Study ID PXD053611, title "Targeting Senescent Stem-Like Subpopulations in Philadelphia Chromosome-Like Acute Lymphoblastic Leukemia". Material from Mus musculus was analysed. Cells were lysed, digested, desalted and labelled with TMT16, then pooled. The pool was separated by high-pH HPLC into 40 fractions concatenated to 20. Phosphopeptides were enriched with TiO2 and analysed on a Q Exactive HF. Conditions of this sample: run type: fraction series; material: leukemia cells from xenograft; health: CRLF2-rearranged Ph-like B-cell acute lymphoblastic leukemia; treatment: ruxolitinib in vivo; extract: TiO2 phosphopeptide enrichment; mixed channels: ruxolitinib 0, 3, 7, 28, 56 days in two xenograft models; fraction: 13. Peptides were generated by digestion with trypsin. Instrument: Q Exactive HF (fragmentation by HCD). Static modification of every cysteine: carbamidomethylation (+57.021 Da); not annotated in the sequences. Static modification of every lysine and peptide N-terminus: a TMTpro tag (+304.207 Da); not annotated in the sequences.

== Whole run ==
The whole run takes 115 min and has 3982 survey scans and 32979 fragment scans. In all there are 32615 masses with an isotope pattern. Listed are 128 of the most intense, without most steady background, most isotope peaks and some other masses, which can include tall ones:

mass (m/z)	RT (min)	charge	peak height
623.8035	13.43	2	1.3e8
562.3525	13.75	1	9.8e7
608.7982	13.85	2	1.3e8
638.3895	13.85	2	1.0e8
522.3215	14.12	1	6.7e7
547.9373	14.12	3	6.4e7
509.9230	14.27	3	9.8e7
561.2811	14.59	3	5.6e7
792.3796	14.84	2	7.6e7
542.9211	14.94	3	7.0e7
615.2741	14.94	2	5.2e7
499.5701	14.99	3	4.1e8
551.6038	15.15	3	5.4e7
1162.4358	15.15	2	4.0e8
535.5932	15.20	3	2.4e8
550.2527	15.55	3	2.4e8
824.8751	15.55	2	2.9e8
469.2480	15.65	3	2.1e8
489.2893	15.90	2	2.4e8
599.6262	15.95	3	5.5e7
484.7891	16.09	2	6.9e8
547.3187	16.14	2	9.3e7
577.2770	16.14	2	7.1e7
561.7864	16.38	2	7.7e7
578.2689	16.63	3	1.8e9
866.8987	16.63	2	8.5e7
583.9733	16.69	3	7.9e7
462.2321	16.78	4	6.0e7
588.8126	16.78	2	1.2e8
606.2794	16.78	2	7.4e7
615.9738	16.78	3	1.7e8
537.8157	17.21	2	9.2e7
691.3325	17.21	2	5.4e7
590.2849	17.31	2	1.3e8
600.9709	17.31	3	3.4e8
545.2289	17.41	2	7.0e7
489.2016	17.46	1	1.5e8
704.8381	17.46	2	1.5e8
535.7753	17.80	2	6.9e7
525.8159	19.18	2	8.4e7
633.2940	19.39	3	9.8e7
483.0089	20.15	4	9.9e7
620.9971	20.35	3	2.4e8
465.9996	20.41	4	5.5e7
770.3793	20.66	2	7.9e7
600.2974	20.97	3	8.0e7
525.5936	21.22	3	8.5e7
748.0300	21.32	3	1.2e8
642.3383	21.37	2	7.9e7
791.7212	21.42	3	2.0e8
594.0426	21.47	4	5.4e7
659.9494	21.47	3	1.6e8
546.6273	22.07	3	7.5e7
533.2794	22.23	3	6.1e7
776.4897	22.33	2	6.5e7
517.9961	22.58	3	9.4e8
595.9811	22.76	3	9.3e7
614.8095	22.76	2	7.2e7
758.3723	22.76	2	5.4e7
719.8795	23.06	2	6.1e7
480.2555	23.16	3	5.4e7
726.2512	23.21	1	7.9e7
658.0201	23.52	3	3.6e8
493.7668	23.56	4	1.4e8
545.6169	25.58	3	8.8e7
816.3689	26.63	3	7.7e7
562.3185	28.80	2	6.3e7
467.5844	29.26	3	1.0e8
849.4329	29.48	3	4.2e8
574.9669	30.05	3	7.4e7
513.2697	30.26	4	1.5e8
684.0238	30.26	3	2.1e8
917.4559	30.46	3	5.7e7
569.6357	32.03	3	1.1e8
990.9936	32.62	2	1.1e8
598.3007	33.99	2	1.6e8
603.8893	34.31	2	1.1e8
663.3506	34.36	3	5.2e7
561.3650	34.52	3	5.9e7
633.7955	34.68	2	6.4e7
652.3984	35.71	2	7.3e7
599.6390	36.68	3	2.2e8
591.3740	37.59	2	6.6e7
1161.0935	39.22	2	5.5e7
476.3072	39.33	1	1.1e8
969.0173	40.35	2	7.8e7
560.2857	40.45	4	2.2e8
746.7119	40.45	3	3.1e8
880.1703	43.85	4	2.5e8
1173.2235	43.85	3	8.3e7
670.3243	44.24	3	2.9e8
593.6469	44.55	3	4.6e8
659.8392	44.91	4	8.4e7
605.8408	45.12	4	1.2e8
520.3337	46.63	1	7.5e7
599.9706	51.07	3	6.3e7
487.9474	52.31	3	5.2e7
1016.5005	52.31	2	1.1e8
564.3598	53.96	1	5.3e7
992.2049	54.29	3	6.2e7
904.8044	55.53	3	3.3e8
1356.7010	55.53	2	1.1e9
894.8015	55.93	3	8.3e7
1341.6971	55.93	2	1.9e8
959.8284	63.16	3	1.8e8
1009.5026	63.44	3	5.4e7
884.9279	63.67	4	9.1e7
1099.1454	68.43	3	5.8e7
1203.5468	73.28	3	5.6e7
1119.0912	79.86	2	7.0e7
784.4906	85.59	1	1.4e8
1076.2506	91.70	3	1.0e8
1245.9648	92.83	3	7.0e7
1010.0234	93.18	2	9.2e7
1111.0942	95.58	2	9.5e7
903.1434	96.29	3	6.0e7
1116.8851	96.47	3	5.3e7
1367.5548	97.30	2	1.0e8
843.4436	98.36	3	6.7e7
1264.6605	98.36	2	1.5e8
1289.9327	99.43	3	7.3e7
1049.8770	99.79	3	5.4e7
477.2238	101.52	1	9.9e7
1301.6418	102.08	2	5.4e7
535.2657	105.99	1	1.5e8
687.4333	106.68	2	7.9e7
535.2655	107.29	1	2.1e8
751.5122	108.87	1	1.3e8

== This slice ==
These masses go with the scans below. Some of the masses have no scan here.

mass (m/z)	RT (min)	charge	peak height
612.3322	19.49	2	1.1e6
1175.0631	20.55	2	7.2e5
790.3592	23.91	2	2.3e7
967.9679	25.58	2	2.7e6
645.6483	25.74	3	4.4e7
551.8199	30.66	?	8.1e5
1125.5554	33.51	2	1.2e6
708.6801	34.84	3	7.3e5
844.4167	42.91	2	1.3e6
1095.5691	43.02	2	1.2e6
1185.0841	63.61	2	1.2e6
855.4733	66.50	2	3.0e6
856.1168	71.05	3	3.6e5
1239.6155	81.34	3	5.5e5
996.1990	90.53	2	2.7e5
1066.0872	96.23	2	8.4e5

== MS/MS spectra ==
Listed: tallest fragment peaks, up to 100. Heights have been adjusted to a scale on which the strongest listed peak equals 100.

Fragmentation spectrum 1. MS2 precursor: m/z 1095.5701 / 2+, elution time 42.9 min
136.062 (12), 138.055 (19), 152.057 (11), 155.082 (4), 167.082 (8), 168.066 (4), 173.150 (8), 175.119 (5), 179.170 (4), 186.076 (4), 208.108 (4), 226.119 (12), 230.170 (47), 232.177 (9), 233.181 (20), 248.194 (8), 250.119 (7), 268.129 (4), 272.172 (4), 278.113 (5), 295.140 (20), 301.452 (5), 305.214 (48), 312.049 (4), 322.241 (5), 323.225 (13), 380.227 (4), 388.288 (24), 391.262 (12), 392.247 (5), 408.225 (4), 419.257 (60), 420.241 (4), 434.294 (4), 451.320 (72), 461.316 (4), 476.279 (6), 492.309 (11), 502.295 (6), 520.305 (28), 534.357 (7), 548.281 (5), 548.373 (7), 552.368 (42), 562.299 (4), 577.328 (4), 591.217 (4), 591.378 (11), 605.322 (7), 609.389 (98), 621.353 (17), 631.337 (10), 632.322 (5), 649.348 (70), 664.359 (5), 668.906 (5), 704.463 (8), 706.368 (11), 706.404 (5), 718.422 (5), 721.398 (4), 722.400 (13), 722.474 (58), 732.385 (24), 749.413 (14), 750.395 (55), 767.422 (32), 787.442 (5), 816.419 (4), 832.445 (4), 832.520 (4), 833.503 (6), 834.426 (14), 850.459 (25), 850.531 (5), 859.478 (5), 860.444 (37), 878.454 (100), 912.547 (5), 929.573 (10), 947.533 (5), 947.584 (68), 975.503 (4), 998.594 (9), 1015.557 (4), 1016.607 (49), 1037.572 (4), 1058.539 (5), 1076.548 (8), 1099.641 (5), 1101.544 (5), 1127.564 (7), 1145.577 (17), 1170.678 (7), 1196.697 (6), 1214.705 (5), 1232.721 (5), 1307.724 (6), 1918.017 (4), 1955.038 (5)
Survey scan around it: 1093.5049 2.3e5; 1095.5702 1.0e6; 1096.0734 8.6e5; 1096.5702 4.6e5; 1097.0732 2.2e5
Candidate sequences:
#1 NTETQPTS[Phospho]PQLGTK	near certain, 98%
Fragment annotation: int(QP) 226.119, tag ion 305.214, a1 391.262, b1 419.257, y1-NH3 434.294, y1 451.320, a2 492.309, b2-H2O 502.295, b2 520.305, y2-H2O 534.357, y2 552.368, int(PTS[Phospho]PQ) 591.217, y3-H2O 591.378, y3 609.389, a3 621.353, b3-H2O 631.337, b3-NH3 632.322, b3 649.348, y4-H2O 704.463, a4 722.400, y4 722.474, b4-H2O 732.385, b4 750.395, y5-H2O 832.520, y5-NH3 833.503, a5 850.459, y5 850.531, b5-H2O 860.444, b5 878.454, y6-H2O 929.573, y6 947.584, b6 975.503, y7-H3PO4 1016.607, b7-H2O 1058.539, b7 1076.548, b8-H3PO4 1145.577, y9-H3PO4 1214.705

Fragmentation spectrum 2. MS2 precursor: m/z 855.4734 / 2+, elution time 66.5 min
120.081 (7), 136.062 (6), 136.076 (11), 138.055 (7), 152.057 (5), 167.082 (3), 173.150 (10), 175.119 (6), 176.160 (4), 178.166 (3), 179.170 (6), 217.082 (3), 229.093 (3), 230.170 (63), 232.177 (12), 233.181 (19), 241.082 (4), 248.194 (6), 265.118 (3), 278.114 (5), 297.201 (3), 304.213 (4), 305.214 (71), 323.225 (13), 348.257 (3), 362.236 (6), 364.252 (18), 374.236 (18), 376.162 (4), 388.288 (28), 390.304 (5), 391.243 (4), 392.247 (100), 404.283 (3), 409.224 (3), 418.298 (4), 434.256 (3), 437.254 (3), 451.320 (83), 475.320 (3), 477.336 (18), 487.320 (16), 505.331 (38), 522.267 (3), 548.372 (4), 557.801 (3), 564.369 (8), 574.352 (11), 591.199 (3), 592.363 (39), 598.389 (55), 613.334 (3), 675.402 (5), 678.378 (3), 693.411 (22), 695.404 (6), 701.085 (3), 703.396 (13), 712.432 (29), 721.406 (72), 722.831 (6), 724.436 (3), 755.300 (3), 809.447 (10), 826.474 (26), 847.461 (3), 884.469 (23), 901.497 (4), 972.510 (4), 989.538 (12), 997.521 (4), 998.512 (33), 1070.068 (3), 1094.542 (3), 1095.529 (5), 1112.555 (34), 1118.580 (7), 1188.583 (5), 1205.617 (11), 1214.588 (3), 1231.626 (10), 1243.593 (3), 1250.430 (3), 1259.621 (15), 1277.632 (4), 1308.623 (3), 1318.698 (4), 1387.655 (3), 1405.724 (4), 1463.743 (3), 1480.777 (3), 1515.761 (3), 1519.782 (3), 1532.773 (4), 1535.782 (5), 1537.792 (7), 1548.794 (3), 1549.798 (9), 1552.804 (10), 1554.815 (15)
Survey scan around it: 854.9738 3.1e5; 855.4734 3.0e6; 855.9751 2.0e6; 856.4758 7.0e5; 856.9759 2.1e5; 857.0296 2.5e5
Candidate sequences:
#1 SLSEYNNFK	near certain, 99%
Fragment annotation: Imm-F 120.081, Imm-Y 136.076, int(SE) 217.082, int(NN) 229.093, int(YN) 278.114, tag ion 305.214, a1 364.252, int(NNF) 376.162, b1 392.247, y1 451.320, a2 477.336, b2-H2O 487.320, b2 505.331, a3 564.369, b3-H2O 574.352, b3 592.363, y2 598.389, a4 693.411, y3-NH3 695.404, b4-H2O 703.396, y3 712.432, b4 721.406, y4-NH3 809.447, y4 826.474, b5 884.469, y5-NH3 972.510, y5 989.538, b6 998.512, b7-H2O 1094.542, b7-NH3 1095.529, b7 1112.555, y6 1118.580, y7-NH3 1188.583, y7 1205.617, a8 1231.626, b8 1259.621, y8 1318.698

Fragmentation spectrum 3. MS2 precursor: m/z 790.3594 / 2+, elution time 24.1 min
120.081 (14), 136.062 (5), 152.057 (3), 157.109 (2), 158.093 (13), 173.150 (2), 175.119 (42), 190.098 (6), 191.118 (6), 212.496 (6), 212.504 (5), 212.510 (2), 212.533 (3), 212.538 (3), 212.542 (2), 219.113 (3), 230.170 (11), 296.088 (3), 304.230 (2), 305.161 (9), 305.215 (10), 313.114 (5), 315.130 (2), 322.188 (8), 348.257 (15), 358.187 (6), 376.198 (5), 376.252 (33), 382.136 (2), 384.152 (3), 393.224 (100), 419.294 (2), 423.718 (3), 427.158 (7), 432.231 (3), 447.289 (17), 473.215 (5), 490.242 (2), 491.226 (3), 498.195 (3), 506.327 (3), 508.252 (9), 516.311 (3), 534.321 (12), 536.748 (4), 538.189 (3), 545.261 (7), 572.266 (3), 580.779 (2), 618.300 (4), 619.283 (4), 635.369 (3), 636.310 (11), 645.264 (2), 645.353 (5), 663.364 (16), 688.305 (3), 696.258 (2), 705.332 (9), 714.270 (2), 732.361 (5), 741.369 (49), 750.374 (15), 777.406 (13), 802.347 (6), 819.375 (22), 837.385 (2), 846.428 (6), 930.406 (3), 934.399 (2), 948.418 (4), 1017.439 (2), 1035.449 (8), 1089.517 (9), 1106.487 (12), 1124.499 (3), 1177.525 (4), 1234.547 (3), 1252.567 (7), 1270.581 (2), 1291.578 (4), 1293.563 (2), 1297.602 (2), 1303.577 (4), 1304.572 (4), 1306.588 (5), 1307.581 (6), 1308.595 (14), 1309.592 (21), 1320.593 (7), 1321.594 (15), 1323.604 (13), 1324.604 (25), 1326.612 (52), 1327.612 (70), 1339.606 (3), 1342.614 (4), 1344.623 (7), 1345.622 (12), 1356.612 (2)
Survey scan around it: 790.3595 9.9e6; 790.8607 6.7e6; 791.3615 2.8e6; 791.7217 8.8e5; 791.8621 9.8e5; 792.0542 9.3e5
Candidate sequences:
#1 AASENS[Phospho]QDAFR	near certain, 99%
Fragment annotation: Imm-F 120.081, y1-H2O 157.109, y1-NH3 158.093, y1 175.119, int(AF-CO) 191.118, int(AF) 219.113, y2-NH3 305.161, tag ion 305.215, int(QDA) 315.130, y2 322.188, a1 348.257, y3-NH3 376.198, b1 376.252, y3 393.224, a2 419.294, b2 447.289, y4-H2O 490.242, y4-NH3 491.226, a3 506.327, y4 508.252, b3-H2O 516.311, b3 534.321, y5-H2O 618.300, y5-NH3 619.283, a4 635.369, y5 636.310, b4-H2O 645.353, b4 663.364, y6-H3PO4 705.332, precursor-H3PO4²⁺ 741.369, b5 777.406, y7-H3PO4 819.375, b6-H3PO4 846.428, y8-H3PO4 948.418, y9-H3PO4 1035.449, b8-H3PO4 1089.517, y10-H3PO4 1106.487

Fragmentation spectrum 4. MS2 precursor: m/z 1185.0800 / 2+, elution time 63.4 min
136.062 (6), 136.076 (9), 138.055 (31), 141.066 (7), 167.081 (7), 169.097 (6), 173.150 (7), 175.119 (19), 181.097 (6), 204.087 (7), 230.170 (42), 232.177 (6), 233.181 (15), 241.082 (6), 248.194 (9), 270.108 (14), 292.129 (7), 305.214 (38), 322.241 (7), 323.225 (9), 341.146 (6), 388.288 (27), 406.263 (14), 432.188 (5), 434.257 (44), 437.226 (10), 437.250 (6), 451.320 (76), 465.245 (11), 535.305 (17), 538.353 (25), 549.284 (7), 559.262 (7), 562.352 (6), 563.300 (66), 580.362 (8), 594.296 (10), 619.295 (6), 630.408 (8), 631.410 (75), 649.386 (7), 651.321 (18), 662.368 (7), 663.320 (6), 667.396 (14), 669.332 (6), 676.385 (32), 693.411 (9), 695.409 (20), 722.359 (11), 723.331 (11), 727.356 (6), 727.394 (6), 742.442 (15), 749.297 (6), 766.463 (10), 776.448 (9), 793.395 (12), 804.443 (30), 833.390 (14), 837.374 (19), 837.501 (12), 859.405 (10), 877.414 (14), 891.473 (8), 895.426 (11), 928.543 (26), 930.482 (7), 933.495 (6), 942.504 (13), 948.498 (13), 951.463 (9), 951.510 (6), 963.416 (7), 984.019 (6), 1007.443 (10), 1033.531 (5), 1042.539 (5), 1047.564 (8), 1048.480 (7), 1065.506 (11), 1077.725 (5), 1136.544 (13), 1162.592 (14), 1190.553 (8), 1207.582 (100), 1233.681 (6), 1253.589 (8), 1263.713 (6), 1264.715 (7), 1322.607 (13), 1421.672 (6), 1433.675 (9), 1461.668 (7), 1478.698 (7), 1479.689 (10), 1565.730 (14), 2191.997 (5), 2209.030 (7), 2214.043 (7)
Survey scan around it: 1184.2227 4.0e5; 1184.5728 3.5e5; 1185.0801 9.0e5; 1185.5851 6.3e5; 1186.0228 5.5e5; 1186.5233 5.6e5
Candidate sequences:
#1 CEENTS[Phospho]PTLDAVESK at M+1	likely, 70%
#2 CEENT[Phospho]SPTLDAVESK at M+1	long shot, 20%
Positional isomers that this scan does not fully resolve.
Fragment annotation (top candidate): tag ion 305.214, a1 437.250, y1 451.320, b1 465.245, y2 538.353, y3-H2O 649.386, y3 667.396, b3 723.331, y4 766.463, b4 837.374, y5 837.501, b6-H3PO4 1007.443, y9 1263.713, y9 13C 1264.715

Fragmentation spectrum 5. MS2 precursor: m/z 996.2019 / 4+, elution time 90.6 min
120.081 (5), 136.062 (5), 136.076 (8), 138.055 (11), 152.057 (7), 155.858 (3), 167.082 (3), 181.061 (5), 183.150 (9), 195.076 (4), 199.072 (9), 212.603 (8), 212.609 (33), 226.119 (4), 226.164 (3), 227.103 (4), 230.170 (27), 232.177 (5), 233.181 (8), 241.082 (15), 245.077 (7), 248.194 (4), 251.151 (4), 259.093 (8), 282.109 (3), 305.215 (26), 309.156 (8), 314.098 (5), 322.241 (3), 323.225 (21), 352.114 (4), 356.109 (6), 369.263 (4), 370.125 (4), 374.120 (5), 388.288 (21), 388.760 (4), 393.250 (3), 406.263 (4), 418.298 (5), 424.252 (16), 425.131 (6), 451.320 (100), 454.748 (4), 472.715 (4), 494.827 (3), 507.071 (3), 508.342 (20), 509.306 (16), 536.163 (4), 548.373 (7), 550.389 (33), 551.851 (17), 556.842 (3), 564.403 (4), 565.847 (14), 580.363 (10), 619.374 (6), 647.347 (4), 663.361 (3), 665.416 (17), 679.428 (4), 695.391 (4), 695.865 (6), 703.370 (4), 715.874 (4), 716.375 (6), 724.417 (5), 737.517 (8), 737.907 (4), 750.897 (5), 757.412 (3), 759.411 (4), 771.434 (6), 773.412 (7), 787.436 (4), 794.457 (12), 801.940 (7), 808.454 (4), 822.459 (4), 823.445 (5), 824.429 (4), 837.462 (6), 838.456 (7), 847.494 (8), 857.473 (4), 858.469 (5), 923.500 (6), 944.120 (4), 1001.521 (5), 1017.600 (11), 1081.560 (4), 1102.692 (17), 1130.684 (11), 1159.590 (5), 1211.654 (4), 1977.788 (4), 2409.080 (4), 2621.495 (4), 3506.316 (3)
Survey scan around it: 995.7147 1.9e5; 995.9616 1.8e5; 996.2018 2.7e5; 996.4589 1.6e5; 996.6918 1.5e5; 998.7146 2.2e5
Candidate sequences: no reliable match

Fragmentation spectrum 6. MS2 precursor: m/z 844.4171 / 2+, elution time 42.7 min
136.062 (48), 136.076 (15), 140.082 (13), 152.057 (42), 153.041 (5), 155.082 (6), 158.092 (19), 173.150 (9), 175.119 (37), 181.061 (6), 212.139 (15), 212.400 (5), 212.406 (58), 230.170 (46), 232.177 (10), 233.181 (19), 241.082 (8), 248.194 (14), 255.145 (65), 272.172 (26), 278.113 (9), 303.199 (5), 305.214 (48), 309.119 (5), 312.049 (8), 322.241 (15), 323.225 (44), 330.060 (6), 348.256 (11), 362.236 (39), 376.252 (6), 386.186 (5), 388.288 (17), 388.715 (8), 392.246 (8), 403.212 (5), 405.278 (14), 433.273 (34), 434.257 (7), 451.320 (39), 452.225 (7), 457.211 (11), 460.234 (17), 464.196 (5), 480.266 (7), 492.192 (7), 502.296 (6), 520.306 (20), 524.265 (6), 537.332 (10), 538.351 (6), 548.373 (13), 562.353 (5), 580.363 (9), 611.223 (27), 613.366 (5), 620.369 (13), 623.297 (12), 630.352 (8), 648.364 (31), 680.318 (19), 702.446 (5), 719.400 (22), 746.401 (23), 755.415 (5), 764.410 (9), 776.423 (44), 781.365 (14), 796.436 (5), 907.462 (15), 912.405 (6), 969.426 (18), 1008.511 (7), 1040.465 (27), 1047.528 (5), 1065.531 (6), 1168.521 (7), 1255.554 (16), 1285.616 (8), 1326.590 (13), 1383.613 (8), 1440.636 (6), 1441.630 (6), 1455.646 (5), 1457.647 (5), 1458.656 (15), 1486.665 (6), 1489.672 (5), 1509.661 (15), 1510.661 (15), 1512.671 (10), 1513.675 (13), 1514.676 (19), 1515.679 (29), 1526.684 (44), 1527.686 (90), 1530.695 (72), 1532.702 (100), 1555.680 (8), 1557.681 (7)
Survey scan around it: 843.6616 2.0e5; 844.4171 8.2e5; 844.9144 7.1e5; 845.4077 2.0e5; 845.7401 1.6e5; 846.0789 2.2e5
Candidate sequences:
#1 GASQAGMTGYGMPR	near certain, 99%
Fragment annotation: Imm-Y 136.076, y1-NH3 158.092, y1 175.119, y2-NH3 255.145, y2 272.172, int(GYG) 278.113, tag ion 305.214, b1 362.236, y3-NH3 386.186, y3 403.212, a2 405.278, b2 433.273, y4 460.234, b3-H2O 502.296, b3 520.306, a4 620.369, y5 623.297, b4-H2O 630.352, b4 648.364, y6 680.318, b5 719.400, b6 776.423, y7 781.365, b7 907.462, y8 912.405, y9 969.426, b8 1008.511, y10 1040.465, b9-H2O 1047.528, b9 1065.531, y11 1168.521, y12 1255.554, b11 1285.616, y13 1326.590

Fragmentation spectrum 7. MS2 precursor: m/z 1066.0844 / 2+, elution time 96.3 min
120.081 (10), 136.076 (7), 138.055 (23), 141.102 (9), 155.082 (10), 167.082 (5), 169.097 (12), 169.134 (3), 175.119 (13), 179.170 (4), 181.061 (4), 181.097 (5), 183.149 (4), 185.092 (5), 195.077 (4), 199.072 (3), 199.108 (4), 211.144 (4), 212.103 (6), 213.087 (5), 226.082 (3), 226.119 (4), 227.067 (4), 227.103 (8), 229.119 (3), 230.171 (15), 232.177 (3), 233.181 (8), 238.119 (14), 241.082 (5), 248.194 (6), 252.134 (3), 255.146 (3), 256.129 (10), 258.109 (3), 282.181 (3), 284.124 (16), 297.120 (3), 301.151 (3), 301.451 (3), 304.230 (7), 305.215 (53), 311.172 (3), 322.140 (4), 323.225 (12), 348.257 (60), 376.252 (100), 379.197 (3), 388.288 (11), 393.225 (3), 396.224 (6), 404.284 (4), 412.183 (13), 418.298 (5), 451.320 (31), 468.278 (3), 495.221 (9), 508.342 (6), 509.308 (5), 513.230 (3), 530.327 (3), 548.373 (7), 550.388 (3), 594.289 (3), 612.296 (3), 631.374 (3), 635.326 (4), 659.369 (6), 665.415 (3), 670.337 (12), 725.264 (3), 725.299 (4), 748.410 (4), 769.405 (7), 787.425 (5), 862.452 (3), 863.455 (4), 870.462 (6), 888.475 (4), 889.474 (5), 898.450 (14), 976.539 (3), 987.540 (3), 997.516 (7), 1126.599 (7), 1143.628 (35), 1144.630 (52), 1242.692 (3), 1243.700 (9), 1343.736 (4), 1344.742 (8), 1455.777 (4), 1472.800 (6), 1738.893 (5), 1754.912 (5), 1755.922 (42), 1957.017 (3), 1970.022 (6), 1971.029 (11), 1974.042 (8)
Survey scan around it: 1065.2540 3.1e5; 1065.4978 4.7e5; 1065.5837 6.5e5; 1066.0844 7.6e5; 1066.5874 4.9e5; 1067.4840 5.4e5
Candidate sequences:
#1 APGEQTVPALN[Deamidated]LQNAFR	long shot, 30%
#2 APGEQTVPALNLQNAFR at M+1	long shot, 25%
Either deamidation, or the instrument picked a heavier isotope.
Fragment annotation (top candidate): Imm-F 120.081, y1 175.119, int(PAL) 282.181, int(PGE) 284.124, tag ion 305.215, a1 348.257, b1 376.252, y3 393.225, int(PGEQ) 412.183, int(PGEQT) 513.230, b3 530.327, int(PGEQTV) 612.296, a4 631.374, y5 635.326, b4 659.369, y6 748.410, b5-H2O 769.405, b5 787.425, b6-H2O 870.462, b6 888.475, y8 976.539, b7 987.540, y10 1144.630, y11 1243.700, y12 1344.742, y13-NH3 1455.777, y13 1472.800, y16-NH3 1738.893, y16 1755.922, b16 1957.017

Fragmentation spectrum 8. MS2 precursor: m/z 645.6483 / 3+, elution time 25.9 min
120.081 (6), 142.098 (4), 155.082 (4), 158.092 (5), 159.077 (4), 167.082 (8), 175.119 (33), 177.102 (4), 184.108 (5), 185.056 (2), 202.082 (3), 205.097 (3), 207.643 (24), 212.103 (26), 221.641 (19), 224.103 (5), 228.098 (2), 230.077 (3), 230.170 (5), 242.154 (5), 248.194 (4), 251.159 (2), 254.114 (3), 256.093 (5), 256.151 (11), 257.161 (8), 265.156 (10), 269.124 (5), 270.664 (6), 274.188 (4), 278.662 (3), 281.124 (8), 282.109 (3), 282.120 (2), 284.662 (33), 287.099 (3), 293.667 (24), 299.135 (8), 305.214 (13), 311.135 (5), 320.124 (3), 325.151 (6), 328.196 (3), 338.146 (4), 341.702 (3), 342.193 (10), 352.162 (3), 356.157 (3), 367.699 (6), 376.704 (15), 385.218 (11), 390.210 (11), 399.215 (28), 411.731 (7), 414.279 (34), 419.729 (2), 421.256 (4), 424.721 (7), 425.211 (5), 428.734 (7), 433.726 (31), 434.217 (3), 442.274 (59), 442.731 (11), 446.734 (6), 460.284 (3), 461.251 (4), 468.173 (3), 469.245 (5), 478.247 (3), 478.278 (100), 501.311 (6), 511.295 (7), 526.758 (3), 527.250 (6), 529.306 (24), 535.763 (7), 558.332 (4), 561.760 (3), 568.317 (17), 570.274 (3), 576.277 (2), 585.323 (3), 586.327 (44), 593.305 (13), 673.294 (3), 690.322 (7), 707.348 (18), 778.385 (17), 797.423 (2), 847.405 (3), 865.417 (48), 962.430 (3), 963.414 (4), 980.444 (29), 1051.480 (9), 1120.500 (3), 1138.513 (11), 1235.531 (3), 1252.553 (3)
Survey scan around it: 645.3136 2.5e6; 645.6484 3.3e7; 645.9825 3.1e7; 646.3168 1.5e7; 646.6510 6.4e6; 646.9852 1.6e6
Candidate sequences:
#1 HSGPNSADSANDGFVR	near certain, 99%
Fragment annotation: Imm-F 120.081, int(GP) 155.082, y1-NH3 158.092, int(SA) 159.077, y1 175.119, int(GF-CO) 177.102, int(PN-CO) 184.108, int(NS) 202.082, int(GF) 205.097, int(PN) 212.103, b1²⁺ 221.641, int(ND) 230.077, b2-H2O²⁺ 256.151, y2-NH3 257.161, b2²⁺ 265.156, int(GPN) 269.124, y2 274.188, int(PNS-H2O) 281.124, b3-H2O²⁺ 284.662, int(NDG) 287.099, b3²⁺ 293.667, int(PNS) 299.135, tag ion 305.214, int(DGF) 320.124, b4²⁺ 342.193, int(SGPN) 356.157, b5-H2O²⁺ 390.210, b5²⁺ 399.215, a1 414.279, y3 421.256, b6-H2O²⁺ 433.726, b6-NH3²⁺ 434.217, b1 442.274, b6²⁺ 442.731, y4-NH3 461.251, b7-H2O²⁺ 469.245, b7²⁺ 478.247, y4 478.278, a2 501.311, b2-H2O 511.295, b8-H2O²⁺ 526.758, b8-NH3²⁺ 527.250, b2 529.306, b8²⁺ 535.763, a3 558.332, b3-H2O 568.317, b9-H2O²⁺ 570.274, y5-NH3 576.277, b3 586.327, y5 593.305, y6-NH3 690.322, y6 707.348, y7 778.385, b5 797.423, y8-H2O 847.405, y8 865.417, y9-H2O 962.430, y9-NH3 963.414, y9 980.444, y10 1051.480, y11-H2O 1120.500, y11 1138.513, y12-NH3 1235.531, y12 1252.553

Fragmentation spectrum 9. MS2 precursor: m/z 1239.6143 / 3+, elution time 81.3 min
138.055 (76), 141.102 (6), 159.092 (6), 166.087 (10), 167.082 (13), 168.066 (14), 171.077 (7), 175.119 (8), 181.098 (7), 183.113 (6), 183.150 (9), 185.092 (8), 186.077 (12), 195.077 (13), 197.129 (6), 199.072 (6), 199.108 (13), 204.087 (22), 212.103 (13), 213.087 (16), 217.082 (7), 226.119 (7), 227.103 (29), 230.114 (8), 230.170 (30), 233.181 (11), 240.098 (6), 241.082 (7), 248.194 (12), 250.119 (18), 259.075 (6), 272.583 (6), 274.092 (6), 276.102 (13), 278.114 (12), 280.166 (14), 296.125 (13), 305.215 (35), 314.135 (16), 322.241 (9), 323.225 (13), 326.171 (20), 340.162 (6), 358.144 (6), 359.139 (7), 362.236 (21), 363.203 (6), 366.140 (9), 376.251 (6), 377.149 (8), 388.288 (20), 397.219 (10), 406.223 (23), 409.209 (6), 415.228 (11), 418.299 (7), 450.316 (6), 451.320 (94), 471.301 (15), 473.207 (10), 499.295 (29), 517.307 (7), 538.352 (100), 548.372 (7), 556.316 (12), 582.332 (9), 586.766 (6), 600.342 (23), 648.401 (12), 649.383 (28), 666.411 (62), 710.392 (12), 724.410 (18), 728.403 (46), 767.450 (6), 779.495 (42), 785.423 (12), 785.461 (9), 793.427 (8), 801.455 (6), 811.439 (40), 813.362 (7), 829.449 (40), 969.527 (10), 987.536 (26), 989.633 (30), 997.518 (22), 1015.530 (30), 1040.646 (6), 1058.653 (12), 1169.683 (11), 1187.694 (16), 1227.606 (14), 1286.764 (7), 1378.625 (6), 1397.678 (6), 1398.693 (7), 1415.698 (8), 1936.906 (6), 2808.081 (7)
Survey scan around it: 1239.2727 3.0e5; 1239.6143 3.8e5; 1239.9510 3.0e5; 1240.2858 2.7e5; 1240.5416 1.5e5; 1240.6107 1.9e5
Candidate sequences:
#1 GHTQTWPDTSSPEVM[Oxidation]QTQVES[Phospho]PLLQSK at M+1	near certain, 98%
Fragment annotation: Imm-W 159.092, int(SP-H2O) 167.082, int(SP) 185.092, int(DT-H2O) 199.072, int(PE-CO) 199.108, int(TQ-H2O) 212.103, int(PD) 213.087, int(DT) 217.082, int(PE) 227.103, int(TQ) 230.114, int(M[Oxidation]Q) 276.102, int(PDT-H2O) 296.125, tag ion 305.215, int(PDT) 314.135, int(PEV) 326.171, int(M[Oxidation]QT-H2O) 359.139, b1 362.236, int(M[Oxidation]QT) 377.149, b5-H2O²⁺ 406.223, b5²⁺ 415.228, y1 451.320, a2 471.301, int(PEVM[Oxidation]) 473.207, b2 499.295, y2 538.352, b3-H2O 582.332, b3 600.342, y3-H2O 648.401, y3-NH3 649.383, y3 666.411, b4-H2O 710.392, b4 728.403, y4 779.495, a5 801.455, b5-H2O 811.439, b5 829.449, a6 987.536, y6 989.633, b6-H2O 997.518, b6 1015.530, y7-H3PO4 1058.653, y8-H3PO4 1187.694, b8 1227.606, y9-H3PO4 1286.764, b10-H2O 1397.678, b10-H2O 13C 1398.693, b10 1415.698

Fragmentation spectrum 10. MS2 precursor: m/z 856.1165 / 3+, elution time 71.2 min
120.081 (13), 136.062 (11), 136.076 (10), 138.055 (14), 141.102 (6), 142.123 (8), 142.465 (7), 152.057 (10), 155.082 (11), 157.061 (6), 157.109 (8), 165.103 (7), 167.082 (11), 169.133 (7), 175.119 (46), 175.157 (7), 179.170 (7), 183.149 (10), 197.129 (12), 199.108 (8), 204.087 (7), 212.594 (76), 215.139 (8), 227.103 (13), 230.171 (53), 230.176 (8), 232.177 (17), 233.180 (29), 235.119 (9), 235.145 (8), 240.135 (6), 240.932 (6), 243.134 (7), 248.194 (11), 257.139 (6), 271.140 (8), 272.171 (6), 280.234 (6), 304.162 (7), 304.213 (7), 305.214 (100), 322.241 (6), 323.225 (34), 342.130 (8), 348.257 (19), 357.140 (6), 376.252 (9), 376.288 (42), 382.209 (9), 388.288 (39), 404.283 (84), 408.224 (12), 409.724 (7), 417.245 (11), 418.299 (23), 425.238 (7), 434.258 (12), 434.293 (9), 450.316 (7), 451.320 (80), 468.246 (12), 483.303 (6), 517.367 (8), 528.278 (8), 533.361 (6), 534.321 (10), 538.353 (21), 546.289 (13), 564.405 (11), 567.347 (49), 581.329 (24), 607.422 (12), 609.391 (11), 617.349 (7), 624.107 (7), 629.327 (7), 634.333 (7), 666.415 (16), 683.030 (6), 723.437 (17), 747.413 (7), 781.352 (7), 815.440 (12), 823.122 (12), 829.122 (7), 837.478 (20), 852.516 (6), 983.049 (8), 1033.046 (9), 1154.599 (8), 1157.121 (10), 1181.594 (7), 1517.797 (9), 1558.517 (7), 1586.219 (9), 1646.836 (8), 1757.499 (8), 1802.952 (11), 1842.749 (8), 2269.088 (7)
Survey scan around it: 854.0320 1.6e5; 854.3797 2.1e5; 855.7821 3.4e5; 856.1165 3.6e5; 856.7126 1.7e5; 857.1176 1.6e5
Candidate sequences:
#1 VYVGNLGNNGNKT[Phospho]ELER at M+1	near certain, 98%
Fragment annotation: Imm-Y 136.076, y1-H2O 157.109, y1 175.119, int(VGN) 271.140, y2 304.162, tag ion 305.214, a1 376.288, b1 404.283, y3 417.245, y4-H2O 528.278, y4 546.289, b2 567.347, y5-H3PO4 629.327, b3 666.415, b4 723.437, precursor-H3PO4³⁺ 823.122, b5 837.478, y11-H3PO4 1517.797

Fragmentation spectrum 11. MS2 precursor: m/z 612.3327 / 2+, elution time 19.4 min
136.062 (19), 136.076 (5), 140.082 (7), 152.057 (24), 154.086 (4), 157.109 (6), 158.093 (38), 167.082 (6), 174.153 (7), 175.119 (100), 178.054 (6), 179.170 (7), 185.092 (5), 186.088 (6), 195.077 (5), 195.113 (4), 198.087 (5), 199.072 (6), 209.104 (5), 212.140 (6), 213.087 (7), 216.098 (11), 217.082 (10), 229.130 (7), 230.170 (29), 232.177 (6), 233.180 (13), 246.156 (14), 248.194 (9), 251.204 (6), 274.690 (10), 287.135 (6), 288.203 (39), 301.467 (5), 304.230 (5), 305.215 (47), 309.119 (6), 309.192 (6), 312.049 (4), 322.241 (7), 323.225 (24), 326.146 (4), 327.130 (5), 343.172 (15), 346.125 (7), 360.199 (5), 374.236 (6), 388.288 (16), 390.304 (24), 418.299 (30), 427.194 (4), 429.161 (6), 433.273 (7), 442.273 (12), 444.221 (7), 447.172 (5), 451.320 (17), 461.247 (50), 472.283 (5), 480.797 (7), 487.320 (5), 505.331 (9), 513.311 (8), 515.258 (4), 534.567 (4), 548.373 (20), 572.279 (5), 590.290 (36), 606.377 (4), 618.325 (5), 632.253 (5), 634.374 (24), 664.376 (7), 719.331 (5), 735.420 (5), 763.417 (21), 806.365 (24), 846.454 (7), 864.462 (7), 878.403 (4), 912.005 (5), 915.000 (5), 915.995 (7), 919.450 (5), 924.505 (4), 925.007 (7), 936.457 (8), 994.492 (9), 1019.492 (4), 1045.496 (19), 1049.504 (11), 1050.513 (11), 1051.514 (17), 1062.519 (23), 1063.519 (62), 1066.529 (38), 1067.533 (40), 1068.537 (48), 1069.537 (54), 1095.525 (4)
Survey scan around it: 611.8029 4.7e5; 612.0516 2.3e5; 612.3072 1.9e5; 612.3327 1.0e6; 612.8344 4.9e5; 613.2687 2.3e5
Candidate sequences:
#1 ISEETNAR	near certain, 99%
Fragment annotation: y1-H2O 157.109, y1-NH3 158.093, y1 175.119, y2-NH3 229.130, y2 246.156, y5-NH3²⁺ 287.135, tag ion 305.215, y3-NH3 343.172, int(SEE) 346.125, y3 360.199, a1 390.304, b1 418.299, y4-NH3 444.221, int(SEET) 447.172, y4 461.247, b2-H2O 487.320, b2 505.331, y5-H2O 572.279, y5 590.290, a3 606.377, b3 634.374, y6 719.331, a4 735.420, b4 763.417, y7 806.365, b5-H2O 846.454, b5 864.462

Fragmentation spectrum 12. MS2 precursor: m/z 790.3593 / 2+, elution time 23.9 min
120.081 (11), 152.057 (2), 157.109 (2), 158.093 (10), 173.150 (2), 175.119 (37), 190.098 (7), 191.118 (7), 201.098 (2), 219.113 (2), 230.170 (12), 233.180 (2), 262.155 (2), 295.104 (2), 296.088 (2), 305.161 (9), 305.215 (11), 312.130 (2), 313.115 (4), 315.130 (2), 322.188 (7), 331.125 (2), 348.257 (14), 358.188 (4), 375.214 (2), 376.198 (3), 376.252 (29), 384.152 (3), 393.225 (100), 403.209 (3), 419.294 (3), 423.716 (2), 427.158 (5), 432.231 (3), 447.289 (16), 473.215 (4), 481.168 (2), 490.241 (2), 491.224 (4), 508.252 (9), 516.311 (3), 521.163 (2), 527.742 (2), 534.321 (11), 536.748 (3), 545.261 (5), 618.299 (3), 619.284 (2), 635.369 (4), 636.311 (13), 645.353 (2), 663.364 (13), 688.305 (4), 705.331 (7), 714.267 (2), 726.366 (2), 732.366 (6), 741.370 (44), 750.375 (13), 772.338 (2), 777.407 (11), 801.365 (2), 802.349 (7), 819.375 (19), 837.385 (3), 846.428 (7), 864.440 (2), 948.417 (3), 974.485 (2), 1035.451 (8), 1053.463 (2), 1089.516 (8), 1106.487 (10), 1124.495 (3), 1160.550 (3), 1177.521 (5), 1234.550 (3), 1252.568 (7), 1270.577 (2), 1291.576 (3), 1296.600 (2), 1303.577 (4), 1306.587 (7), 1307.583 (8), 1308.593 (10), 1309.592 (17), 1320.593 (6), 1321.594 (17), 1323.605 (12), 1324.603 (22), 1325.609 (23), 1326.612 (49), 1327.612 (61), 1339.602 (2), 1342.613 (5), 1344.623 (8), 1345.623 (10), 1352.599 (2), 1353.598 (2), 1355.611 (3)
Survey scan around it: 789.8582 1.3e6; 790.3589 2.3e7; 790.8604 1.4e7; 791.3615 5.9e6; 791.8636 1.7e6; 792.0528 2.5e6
Same precursor as scan 3 and at about the same time. Shared peaks include scan 3's b3, b4, b5, y1, y2, y3, y4 and y5.
Candidate sequences:
#1 AASENS[Phospho]QDAFR	near certain, 99%
Fragment annotation: Imm-F 120.081, y1-H2O 157.109, y1-NH3 158.093, y1 175.119, int(AF-CO) 191.118, int(AF) 219.113, y2-NH3 305.161, tag ion 305.215, int(SEN-H2O) 313.115, int(QDA) 315.130, y2 322.188, int(SEN) 331.125, a1 348.257, y3-H2O 375.214, y3-NH3 376.198, b1 376.252, y3 393.225, a2 419.294, b2 447.289, y4-H2O 490.241, y4-NH3 491.224, y4 508.252, b3-H2O 516.311, b3 534.321, y5-H2O 618.299, y5-NH3 619.284, a4 635.369, y5 636.311, b4-H2O 645.353, b4 663.364, y6-H3PO4 705.331, precursor-H3PO4²⁺ 741.370, b5 777.407, y7-H3PO4 819.375, b6-H3PO4 846.428, y8-H3PO4 948.417, b7-H3PO4 974.485, y9-H3PO4 1035.451, b8-H3PO4 1089.516, y10-H3PO4 1106.487, b9-H3PO4 1160.550

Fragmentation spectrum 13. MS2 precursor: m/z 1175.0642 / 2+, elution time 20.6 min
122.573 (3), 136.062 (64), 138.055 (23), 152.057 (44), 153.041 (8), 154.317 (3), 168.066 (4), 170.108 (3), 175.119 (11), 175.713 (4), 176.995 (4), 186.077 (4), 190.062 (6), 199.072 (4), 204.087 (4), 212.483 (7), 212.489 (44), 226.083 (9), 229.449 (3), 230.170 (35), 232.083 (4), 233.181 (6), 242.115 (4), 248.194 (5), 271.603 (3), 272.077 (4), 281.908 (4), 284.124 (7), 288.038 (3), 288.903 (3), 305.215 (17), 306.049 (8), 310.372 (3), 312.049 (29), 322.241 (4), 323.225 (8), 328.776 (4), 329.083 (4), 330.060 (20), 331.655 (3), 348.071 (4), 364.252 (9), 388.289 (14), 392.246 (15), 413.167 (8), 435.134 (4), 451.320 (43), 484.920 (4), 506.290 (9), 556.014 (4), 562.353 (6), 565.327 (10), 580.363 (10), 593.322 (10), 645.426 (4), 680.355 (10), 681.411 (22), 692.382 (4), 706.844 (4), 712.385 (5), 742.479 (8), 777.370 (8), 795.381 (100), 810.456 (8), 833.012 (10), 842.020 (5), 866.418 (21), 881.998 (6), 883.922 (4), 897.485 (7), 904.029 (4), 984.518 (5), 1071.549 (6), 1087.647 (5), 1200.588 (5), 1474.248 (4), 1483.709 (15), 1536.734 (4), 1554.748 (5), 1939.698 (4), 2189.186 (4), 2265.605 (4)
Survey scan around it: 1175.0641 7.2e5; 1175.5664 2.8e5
Candidate sequences:
#1 SNSSDAPGEESSSETEK	near certain, 99%
Fragment annotation: int(DAP) 284.124, tag ion 305.215, a1 364.252, b1 392.246, int(PGEE) 413.167, y1 451.320, b2 506.290, y2-H2O 562.353, a3 565.327, y2 580.363, b3 593.322, b4 680.355, y3 681.411, b5-H2O 777.370, b5 795.381, y4 810.456, b6 866.418, y5 897.485, y6 984.518, y7 1071.549, y8 1200.588, y11 1483.709, y12-H2O 1536.734, y12 1554.748

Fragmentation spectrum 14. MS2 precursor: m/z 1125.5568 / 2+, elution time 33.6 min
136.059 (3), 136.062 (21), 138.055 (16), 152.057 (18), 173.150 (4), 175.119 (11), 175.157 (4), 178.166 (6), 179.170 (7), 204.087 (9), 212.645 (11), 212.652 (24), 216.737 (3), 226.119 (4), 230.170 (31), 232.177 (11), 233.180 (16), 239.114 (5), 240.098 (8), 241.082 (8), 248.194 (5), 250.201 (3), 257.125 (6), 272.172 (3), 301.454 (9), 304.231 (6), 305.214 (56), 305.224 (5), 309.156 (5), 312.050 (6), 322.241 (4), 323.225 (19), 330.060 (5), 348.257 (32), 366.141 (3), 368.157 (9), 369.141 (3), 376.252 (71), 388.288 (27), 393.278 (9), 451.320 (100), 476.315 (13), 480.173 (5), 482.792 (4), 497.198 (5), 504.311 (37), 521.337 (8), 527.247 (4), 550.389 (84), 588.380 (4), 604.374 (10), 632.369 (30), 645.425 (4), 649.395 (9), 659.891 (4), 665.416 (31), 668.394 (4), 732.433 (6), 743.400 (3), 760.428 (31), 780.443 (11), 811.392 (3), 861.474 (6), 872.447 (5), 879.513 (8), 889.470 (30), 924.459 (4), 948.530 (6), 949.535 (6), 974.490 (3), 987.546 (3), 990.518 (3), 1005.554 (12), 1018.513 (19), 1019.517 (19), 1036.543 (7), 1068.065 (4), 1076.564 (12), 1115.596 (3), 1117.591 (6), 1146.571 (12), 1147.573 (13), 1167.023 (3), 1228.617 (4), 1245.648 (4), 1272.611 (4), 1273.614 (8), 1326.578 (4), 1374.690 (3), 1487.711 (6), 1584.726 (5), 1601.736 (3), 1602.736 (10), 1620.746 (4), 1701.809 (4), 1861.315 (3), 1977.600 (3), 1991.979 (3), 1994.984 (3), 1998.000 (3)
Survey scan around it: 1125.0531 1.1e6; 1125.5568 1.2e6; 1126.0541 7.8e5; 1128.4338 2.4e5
Candidate sequences: no confident match

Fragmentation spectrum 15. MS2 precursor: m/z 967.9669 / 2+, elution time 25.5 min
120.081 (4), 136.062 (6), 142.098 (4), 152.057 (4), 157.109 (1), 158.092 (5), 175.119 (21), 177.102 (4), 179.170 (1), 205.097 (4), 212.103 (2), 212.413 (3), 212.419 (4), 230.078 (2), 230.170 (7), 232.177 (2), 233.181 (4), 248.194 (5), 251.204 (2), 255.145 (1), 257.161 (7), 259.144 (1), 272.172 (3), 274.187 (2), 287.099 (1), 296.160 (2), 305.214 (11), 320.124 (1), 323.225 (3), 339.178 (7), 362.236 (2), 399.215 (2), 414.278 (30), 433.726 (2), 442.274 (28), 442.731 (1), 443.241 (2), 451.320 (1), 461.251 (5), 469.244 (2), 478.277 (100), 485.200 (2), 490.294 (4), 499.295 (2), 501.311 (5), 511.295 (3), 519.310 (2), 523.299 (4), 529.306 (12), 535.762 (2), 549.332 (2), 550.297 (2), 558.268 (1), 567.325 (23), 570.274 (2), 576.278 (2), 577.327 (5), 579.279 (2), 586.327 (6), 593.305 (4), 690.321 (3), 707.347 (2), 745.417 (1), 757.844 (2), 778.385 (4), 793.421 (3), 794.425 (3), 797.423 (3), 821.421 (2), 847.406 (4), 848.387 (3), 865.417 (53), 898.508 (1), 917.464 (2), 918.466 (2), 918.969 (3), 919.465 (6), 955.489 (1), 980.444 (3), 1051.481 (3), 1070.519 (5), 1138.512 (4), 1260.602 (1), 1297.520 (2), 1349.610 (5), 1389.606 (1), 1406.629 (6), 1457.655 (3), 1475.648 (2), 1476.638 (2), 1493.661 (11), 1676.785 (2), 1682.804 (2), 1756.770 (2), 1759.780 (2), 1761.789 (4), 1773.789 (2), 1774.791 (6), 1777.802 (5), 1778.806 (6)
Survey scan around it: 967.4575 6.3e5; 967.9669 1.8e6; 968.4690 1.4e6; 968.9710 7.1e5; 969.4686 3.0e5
Same neutral mass as scan 8, at another charge and at about the same time. Shared peaks include that scan's y4, y5, y6, y7, y8, y9, y10 and y11.
Candidate sequences:
#1 HSGPNSADSANDGFVR	near certain, 99%
Fragment annotation: Imm-F 120.081, y1-H2O 157.109, y1-NH3 158.092, y1 175.119, int(GF-CO) 177.102, int(GF) 205.097, int(PN) 212.103, int(ND) 230.078, y2-NH3 257.161, y2 274.187, int(NDG) 287.099, tag ion 305.214, int(DGF) 320.124, a1 414.278, b1 442.274, y4-NH3 461.251, y4 478.277, int(PNSAD) 485.200, a2 501.311, b2-H2O 511.295, b2 529.306, b8²⁺ 535.762, b9-H2O²⁺ 570.274, y5-NH3 576.278, b9²⁺ 579.279, b3 586.327, y5 593.305, y6-NH3 690.321, y6 707.347, b13²⁺ 757.844, y7 778.385, b5 797.423, y8-H2O 847.406, y8-NH3 848.387, y8 865.417, b7 955.489, y9 980.444, y10 1051.481, b8 1070.519, y11 1138.512, y13 1349.610, y14-NH3 1389.606, y14 1406.629, b12 1457.655, y15-H2O 1475.648, y15-NH3 1476.638, y15 1493.661

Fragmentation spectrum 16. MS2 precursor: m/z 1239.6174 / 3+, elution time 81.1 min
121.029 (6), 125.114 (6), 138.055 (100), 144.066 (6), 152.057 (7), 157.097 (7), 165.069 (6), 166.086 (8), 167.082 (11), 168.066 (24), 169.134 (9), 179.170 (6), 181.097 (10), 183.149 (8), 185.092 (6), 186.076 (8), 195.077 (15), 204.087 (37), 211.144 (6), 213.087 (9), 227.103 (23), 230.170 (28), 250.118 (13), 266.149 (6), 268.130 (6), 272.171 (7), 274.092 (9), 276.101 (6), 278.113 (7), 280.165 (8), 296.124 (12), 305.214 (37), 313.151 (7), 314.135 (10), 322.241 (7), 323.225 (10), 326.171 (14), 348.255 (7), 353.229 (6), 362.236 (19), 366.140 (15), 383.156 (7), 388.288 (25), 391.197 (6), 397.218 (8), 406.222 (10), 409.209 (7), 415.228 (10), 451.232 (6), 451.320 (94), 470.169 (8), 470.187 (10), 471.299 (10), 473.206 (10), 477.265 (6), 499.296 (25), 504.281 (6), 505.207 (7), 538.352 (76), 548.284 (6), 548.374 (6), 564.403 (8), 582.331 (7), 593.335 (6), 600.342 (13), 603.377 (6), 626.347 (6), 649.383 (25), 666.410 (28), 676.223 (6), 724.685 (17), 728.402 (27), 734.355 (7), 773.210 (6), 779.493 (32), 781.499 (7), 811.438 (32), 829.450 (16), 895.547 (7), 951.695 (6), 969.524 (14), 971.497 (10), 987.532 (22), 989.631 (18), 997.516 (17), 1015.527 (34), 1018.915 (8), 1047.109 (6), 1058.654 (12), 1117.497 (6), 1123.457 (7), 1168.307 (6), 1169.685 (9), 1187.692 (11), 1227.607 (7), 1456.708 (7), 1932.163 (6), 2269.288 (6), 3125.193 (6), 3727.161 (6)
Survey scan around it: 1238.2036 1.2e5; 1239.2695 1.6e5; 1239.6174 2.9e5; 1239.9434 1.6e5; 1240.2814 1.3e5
Candidate sequences:
#1 GHTQTWPDTSSPEVM[Oxidation]QTQVES[Phospho]PLLQSK at M+1	very likely, 90%
#2 GHTQTWPDTSS[Phospho]PEVM[Oxidation]QTQVESPLLQSK at M+1	long shot, 5%
Positional isomers that this scan does not fully resolve.
Fragment annotation (top candidate): int(PDT-H2O) 296.124, tag ion 305.214, int(PDT) 314.135, int(PEV) 326.171, b1 362.236, b5-H2O²⁺ 406.222, b5²⁺ 415.228, y1 451.320, a2 471.299, int(PEVM[Oxidation]) 473.206, b2 499.296, int(M[Oxidation]QTQ) 505.207, y2 538.352, b7-NH3²⁺ 548.284, b3-H2O 582.331, b3 600.342, y3-NH3 649.383, y3 666.410, b4 728.402, y4 779.493, b5-H2O 811.438, b5 829.450, a6 987.532, y6 989.631, b6-H2O 997.516, b6 1015.527, y7-H3PO4 1058.654, y8-H3PO4 1187.692, b8 1227.607

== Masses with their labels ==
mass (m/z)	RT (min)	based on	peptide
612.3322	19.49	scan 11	ISEETNAR
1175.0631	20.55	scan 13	SNSSDAPGEESSSETEK
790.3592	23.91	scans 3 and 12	AASENS[Phospho]QDAFR
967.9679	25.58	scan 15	HSGPNSADSANDGFVR
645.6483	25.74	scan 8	HSGPNSADSANDGFVR
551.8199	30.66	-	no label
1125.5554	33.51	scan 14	no label
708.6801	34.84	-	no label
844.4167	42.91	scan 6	GASQAGMTGYGMPR
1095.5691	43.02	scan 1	NTETQPTS[Phospho]PQLGTK
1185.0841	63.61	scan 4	CEENTS[Phospho]PTLDAVESK at M+1 (site uncertain)
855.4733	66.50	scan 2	SLSEYNNFK
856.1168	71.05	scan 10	VYVGNLGNNGNKT[Phospho]ELER at M+1
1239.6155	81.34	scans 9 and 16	GHTQTWPDTSSPEVM[Oxidation]QTQVES[Phospho]PLLQSK at M+1
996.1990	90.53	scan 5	no label
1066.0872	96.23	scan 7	APGEQTVPALN[Deamidated]LQNAFR (only a guess)